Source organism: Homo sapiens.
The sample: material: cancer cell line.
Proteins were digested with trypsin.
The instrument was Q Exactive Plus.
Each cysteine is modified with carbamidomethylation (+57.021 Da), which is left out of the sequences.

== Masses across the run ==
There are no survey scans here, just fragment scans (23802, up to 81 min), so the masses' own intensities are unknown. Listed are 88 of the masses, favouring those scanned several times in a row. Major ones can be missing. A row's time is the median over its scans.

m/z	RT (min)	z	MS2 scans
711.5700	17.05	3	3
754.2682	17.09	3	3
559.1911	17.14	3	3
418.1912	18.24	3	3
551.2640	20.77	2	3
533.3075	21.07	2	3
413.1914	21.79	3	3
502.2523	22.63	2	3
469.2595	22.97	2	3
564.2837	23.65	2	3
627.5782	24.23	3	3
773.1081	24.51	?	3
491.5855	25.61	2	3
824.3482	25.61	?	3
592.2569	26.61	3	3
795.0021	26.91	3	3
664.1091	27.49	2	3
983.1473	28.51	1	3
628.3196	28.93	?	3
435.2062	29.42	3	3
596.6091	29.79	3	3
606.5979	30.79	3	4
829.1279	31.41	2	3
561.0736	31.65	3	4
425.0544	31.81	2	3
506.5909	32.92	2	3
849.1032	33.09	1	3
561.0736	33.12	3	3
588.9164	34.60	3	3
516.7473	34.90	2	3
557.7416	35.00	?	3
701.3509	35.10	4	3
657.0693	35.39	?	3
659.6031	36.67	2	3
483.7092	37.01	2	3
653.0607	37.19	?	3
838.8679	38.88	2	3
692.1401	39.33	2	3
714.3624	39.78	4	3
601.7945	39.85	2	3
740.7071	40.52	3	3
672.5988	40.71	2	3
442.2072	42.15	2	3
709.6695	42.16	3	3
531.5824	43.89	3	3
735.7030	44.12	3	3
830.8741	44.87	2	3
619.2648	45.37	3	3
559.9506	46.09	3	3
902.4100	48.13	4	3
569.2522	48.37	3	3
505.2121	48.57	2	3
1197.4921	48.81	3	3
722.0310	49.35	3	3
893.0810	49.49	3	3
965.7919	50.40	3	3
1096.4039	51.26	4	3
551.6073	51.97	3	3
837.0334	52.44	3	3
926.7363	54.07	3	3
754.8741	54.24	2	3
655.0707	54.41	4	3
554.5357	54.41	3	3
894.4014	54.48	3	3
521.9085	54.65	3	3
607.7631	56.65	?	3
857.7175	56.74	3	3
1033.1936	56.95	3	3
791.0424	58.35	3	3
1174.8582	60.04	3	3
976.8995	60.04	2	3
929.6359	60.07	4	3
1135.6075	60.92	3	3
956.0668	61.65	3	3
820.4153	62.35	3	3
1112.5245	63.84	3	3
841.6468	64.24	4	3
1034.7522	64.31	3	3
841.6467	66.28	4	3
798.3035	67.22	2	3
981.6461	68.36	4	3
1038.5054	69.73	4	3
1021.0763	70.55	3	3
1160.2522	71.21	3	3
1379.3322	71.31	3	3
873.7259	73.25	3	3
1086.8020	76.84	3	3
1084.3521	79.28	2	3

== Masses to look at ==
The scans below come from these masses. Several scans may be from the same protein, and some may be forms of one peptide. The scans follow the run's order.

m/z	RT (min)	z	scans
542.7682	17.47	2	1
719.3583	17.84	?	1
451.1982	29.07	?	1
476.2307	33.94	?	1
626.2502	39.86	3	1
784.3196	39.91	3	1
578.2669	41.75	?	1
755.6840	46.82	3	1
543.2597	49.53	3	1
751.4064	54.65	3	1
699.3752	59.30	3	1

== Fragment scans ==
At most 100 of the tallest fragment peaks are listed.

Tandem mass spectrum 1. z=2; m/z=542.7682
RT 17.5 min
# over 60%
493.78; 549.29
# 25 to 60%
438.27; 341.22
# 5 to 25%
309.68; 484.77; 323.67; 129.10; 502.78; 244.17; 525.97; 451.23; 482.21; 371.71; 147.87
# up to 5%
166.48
Matched peaks:
ion	m/z
y2	244.17
y3	341.22
y4	438.27
y1-H2O	129.10
b5-H3PO4	549.29
b6-H3PO4^2	323.67
precursor-H3PO4^2	493.78
Peptide call: RVSHS(+79.97)PPPK - medium, 80%; alternatively RVS(+79.97)HSPPPK - very low, 10%

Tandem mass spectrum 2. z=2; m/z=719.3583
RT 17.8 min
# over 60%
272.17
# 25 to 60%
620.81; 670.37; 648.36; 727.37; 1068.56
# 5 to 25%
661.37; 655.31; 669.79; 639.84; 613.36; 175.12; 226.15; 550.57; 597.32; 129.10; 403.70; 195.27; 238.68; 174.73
Matched peaks:
ion	m/z
y1	175.12
y2	272.17
y12^2	655.31
b2	226.15
b6	613.36
y7-H3PO4	727.37
b11-H3PO4	1068.56
precursor-H3PO4^2	670.37
Peptide call: KPTSAKPSSTT(+79.97)PR - medium, 65%; alternatively KPTSAKPS(+79.97)STTPR - very low, 10%; alternatively KPTSAKPSS(+79.97)TTPR - very low, 5%; alternatively none of these - very low, 20%

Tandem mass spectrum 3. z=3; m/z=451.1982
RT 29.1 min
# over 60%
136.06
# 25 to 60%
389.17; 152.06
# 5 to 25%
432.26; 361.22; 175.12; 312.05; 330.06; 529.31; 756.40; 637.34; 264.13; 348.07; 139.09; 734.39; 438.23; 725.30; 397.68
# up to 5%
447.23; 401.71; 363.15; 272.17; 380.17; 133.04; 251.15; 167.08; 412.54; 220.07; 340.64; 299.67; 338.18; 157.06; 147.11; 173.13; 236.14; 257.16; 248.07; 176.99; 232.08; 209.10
Matched peaks:
ion	m/z
y1	175.12
y3	361.22
y4	432.26
y5	529.31
b2	248.07
y2-NH3	257.16
y6-H3PO4^2	299.67
y8-H3PO4	756.40
y9-H3PO4^2	447.23
b7-H3PO4	725.30
b7-H3PO4^2	363.15
a1	133.04
a2	220.07
internal-SLH	338.18
Peptide call: CSLHSAS(+79.97)PASVR - fairly high, 95%

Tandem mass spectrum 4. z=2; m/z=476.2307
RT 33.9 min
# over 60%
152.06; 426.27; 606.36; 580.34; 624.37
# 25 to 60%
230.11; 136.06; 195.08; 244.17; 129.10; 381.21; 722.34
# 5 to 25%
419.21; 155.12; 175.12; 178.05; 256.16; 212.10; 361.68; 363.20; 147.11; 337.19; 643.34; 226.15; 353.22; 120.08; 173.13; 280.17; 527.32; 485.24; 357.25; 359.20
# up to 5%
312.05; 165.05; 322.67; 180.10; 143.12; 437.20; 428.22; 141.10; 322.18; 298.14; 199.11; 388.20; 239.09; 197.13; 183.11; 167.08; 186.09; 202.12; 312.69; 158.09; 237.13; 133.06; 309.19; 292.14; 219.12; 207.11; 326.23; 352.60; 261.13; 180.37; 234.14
Matched peaks:
ion	m/z
y1	147.11
y2	244.17
y3	357.25
y6	722.34
y6^2	361.68
b2	230.11
b4	428.22
y1-H2O	129.10
y2-H2O	226.15
y4-H3PO4	426.27
y5-H3PO4	527.32
y6-H3PO4	624.37
y6-H3PO4^2	312.69
b2-H2O	212.10
a2	202.12
Peptide call: TQPTS(+79.97)LPK - fairly high, 95%

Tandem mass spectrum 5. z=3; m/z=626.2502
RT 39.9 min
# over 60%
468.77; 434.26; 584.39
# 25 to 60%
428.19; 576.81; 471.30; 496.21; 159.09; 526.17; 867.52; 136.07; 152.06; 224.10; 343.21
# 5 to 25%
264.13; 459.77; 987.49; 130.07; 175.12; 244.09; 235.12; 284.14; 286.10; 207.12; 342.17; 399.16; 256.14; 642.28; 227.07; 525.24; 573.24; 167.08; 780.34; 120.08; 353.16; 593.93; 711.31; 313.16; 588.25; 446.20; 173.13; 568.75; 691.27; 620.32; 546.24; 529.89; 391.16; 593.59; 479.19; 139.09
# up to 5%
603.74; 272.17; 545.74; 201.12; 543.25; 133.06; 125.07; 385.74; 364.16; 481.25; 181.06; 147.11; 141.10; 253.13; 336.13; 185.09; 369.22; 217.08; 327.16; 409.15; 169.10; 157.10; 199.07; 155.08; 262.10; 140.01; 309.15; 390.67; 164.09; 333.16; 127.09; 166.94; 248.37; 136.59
Matched peaks:
ion	m/z
y1	133.06
y2	262.10
y3	399.16
y4	496.21
y6	780.34
y6^2	390.67
b4	526.17
b11^2	691.27
y2-H2O	244.09
y4-NH3	479.19
b3-H3PO4	313.16
b4-H3PO4	428.19
b5-H3PO4	525.24
b6-H3PO4	711.31
b10-H3PO4^2	568.75
b11-H3PO4^2	642.28
precursor-H3PO4^3	593.59
internal-PHE	364.16
imm. F	120.08
imm. W	159.09
Peptide call: RSS(+79.97)DPWSNSHFPHEN - low, 40%; alternatively RS(+79.97)SDPWSNSHFPHEN - very low, 30%; alternatively RSSDPWSNS(+79.97)HFPHEN - very low, 20%; alternatively RSSDPWS(+79.97)NSHFPHEN - very low, 10%

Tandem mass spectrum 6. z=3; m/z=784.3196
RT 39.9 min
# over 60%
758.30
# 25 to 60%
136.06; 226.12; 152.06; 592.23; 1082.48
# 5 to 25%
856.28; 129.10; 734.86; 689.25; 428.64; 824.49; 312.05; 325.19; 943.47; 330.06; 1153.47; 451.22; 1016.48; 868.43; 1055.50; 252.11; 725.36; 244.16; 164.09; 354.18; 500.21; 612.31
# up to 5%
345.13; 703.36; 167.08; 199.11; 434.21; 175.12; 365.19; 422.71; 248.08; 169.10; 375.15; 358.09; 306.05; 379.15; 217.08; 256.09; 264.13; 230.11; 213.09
Matched peaks:
ion	m/z
y1	175.12
y4	592.23
y6	856.28
y6^2	428.64
b2	252.11
b3	365.19
b6^2	379.15
b9^2	500.21
y6-H3PO4	758.30
y9-H3PO4	1082.48
b4-H3PO4	434.21
b8-H3PO4^2	422.71
b9-H3PO4^2	451.22
b11-H2O	1153.47
internal-GAT	230.11
internal-PQV	325.19
internal-PQQ	354.18
Peptide call: NHLS(+79.97)PQQGGATPQVPS(+79.97)PCCR - high, 99%

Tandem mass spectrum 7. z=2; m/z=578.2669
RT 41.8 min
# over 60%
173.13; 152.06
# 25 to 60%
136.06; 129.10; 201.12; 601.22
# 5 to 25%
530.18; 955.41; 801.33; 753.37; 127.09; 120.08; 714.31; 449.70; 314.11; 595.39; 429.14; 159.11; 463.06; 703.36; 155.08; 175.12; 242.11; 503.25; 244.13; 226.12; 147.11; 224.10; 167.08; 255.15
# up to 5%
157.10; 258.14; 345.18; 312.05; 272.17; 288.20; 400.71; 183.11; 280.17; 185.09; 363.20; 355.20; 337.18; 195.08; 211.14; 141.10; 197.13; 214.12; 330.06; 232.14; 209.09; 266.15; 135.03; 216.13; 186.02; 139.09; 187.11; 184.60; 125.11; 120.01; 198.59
Matched peaks:
ion	m/z
y1	186.02
y2	314.11
y3	429.14
y4	530.18
y5	601.22
y6	714.31
y7	801.33
y8^2	449.70
y9	955.41
b2	201.12
b3	258.14
b4	355.20
y2-H3PO4	216.13
y5-H3PO4	503.25
y7-H3PO4	703.36
y8-H3PO4^2	400.71
b2-H2O	183.11
b4-H2O	337.18
a2	173.13
internal-GP-CO	127.09
internal-GP	155.08
internal-PS-CO	157.10
internal-PS-H2O	167.08
internal-PS	185.09
internal-GPS-H2O	224.10
internal-GPS	242.11
internal-DK	244.13
internal-TDK	345.18
Peptide call: SLGPSLATDKS(+79.97) - high, 99%

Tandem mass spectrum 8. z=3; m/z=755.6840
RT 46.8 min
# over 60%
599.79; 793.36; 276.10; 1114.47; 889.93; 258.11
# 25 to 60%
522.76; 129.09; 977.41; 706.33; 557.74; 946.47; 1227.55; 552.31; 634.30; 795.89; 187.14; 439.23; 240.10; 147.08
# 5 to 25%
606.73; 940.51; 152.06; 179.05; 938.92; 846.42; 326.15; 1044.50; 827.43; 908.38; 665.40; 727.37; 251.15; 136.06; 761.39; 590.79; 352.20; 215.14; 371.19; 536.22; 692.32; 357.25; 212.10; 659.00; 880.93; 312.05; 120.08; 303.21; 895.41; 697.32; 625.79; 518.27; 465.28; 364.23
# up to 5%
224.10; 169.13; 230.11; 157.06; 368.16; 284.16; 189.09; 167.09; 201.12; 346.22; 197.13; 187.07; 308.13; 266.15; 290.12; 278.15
Matched peaks:
ion	m/z
y1	179.05
y2	276.10
y4	536.22
y5	692.32
y6	793.36
y7	908.38
y9^2	606.73
y14^2	895.41
y15^2	938.92
b8	827.43
b9	940.51
y8-H3PO4	977.41
y9-H3PO4	1114.47
y9-H3PO4^2	557.74
y10-H3PO4	1227.55
y12-H3PO4^2	727.37
y13-H3PO4^2	795.89
y14-H3PO4^2	846.42
y15-H3PO4^2	889.93
b2-H2O	157.06
b3-H2O	258.11
b4-H2O	371.19
b17-H3PO4^2	946.47
a2	147.08
internal-TL-CO	187.14
internal-ST	189.09
internal-TL-H2O	197.13
internal-LS	201.12
internal-TL	215.14
internal-HL	251.15
internal-STH-H2O	308.13
internal-STH	326.15
internal-THL	352.20
internal-HLL	364.23
internal-LSTH	439.23
internal-THLL	465.28
internal-TRPY	518.27
Peptide call: SSTLSTHLLIHS(+79.97)DTRPYPC - high, 99%

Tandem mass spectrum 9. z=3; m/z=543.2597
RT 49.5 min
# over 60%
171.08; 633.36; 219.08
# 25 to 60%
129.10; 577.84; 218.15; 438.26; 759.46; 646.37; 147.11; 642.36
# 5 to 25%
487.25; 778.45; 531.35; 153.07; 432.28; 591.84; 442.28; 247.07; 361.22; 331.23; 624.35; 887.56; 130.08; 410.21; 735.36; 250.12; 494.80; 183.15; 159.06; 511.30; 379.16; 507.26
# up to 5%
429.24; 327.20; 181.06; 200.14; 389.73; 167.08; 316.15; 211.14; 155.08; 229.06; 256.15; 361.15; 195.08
Matched peaks:
ion	m/z
y1	147.11
y2	218.15
y3	331.23
y4	432.28
y5	531.35
y6	646.37
y7	759.46
y8	887.56
y9^2	494.80
b2	247.07
y1-H2O	129.10
y1-NH3	130.08
y2-H2O	200.14
y11-H3PO4^2	577.84
y12-H3PO4^2	642.36
b2-H2O	229.06
a2	219.08
internal-DVT	316.15
internal-PTK	327.20
Peptide call: DMES(+79.97)PTKLDVTLAK - high, 99%

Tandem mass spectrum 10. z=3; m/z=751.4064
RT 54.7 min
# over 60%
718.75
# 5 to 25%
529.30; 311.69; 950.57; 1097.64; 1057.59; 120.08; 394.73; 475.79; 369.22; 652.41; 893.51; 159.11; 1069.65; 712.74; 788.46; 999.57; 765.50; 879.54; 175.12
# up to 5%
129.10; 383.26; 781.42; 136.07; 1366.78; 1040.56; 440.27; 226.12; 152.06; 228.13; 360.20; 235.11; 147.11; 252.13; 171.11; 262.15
Matched peaks:
ion	m/z
y1	175.12
y3	369.22
y5^2	311.69
b6	652.41
b7	765.50
b7^2	383.26
b8	879.54
b8^2	440.27
b9	950.57
b9^2	475.79
b10	1097.64
b13	1366.78
y7-H3PO4	788.46
y7-H3PO4^2	394.73
y10-H3PO4	1057.59
y10-H3PO4^2	529.30
b17-H3PO4^2	893.51
a10	1069.65
precursor-H3PO4^3	718.75
internal-LN	228.13
imm. F	120.08
Peptide call: RLPATLLNAFPTAPS(+79.97)PRPPR - high, 99%

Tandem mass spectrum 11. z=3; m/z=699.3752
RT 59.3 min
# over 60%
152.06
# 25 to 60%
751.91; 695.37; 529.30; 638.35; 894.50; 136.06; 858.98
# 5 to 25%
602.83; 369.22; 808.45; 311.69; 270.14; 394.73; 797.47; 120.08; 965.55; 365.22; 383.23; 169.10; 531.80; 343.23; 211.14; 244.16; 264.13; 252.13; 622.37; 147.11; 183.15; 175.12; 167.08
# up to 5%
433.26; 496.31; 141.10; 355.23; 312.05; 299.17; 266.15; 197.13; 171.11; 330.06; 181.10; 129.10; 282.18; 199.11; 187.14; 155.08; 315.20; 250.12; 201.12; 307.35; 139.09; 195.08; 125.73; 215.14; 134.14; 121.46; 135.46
Against scan 10, the neutral mass is about 156.09 Da lighter. Shared peaks include that scan's y1, y3 and y5^2. Moved by the same mass: scan 10's b6 to 496.31 (b5 here).
Matched peaks:
ion	m/z
y1	175.12
y3	369.22
y5	622.37
y5^2	311.69
b2	211.14
b3	282.18
b4	383.23
b5	496.31
y7-H3PO4^2	394.73
y10-H3PO4^2	529.30
y11-H3PO4^2	602.83
y12-H3PO4^2	638.35
y13-H3PO4^2	695.37
y14-H3PO4^2	751.91
y15-H3PO4^2	808.45
y16-H3PO4^2	858.98
y17-H3PO4^2	894.50
b4-H2O	365.22
a2	183.15
a4	355.23
internal-PA-CO	141.10
internal-PA	169.10
internal-PT-CO	171.11
internal-PT-H2O	181.10
internal-TL-CO	187.14
internal-TL-H2O	197.13
internal-PT	199.11
internal-TL	215.14
internal-PAT-H2O	252.13
internal-PAT	270.14
internal-LNA	299.17
imm. F	120.08
Peptide call: LPATLLNAFPTAPS(+79.97)PRPPR - high, 99%

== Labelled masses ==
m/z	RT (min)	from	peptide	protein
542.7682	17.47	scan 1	RVSHS(+79.97)PPPK (site uncertain)	SRRM1
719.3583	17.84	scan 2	KPTSAKPSSTT(+79.97)PR (site uncertain)	MAP4
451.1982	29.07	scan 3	CSLHSAS(+79.97)PASVR	NHSL3
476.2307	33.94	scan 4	TQPTS(+79.97)LPK	MAP4
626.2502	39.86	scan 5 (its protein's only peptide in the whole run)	RSS(+79.97)DPWSNSHFPHEN (site uncertain)	TMEM131 (rests on one peptide)
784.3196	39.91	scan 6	NHLS(+79.97)PQQGGATPQVPS(+79.97)PCCR	SENP3
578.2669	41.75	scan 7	SLGPSLATDKS(+79.97)	TMX1
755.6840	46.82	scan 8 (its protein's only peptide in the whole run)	SSTLSTHLLIHS(+79.97)DTRPYPC	GFI1 (or a close relative) (rests on one peptide)
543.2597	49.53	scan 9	DMES(+79.97)PTKLDVTLAK	MAP4
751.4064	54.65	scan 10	RLPATLLNAFPTAPS(+79.97)PRPPR	NAA80
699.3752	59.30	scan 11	LPATLLNAFPTAPS(+79.97)PRPPR	NAA80

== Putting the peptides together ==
- Scans 2, 4 and 9: 3 peptides of Microtubule-associated protein 4 (MAP4, P27816). These scans cover residues 277-290, 719-726 and 907-919 of its 1152 residues.
- Scans 10 and 11: 2 peptides of N-alpha-acetyltransferase 80 (NAA80, Q93015). These scans cover residues 203-222 of its 286 residues.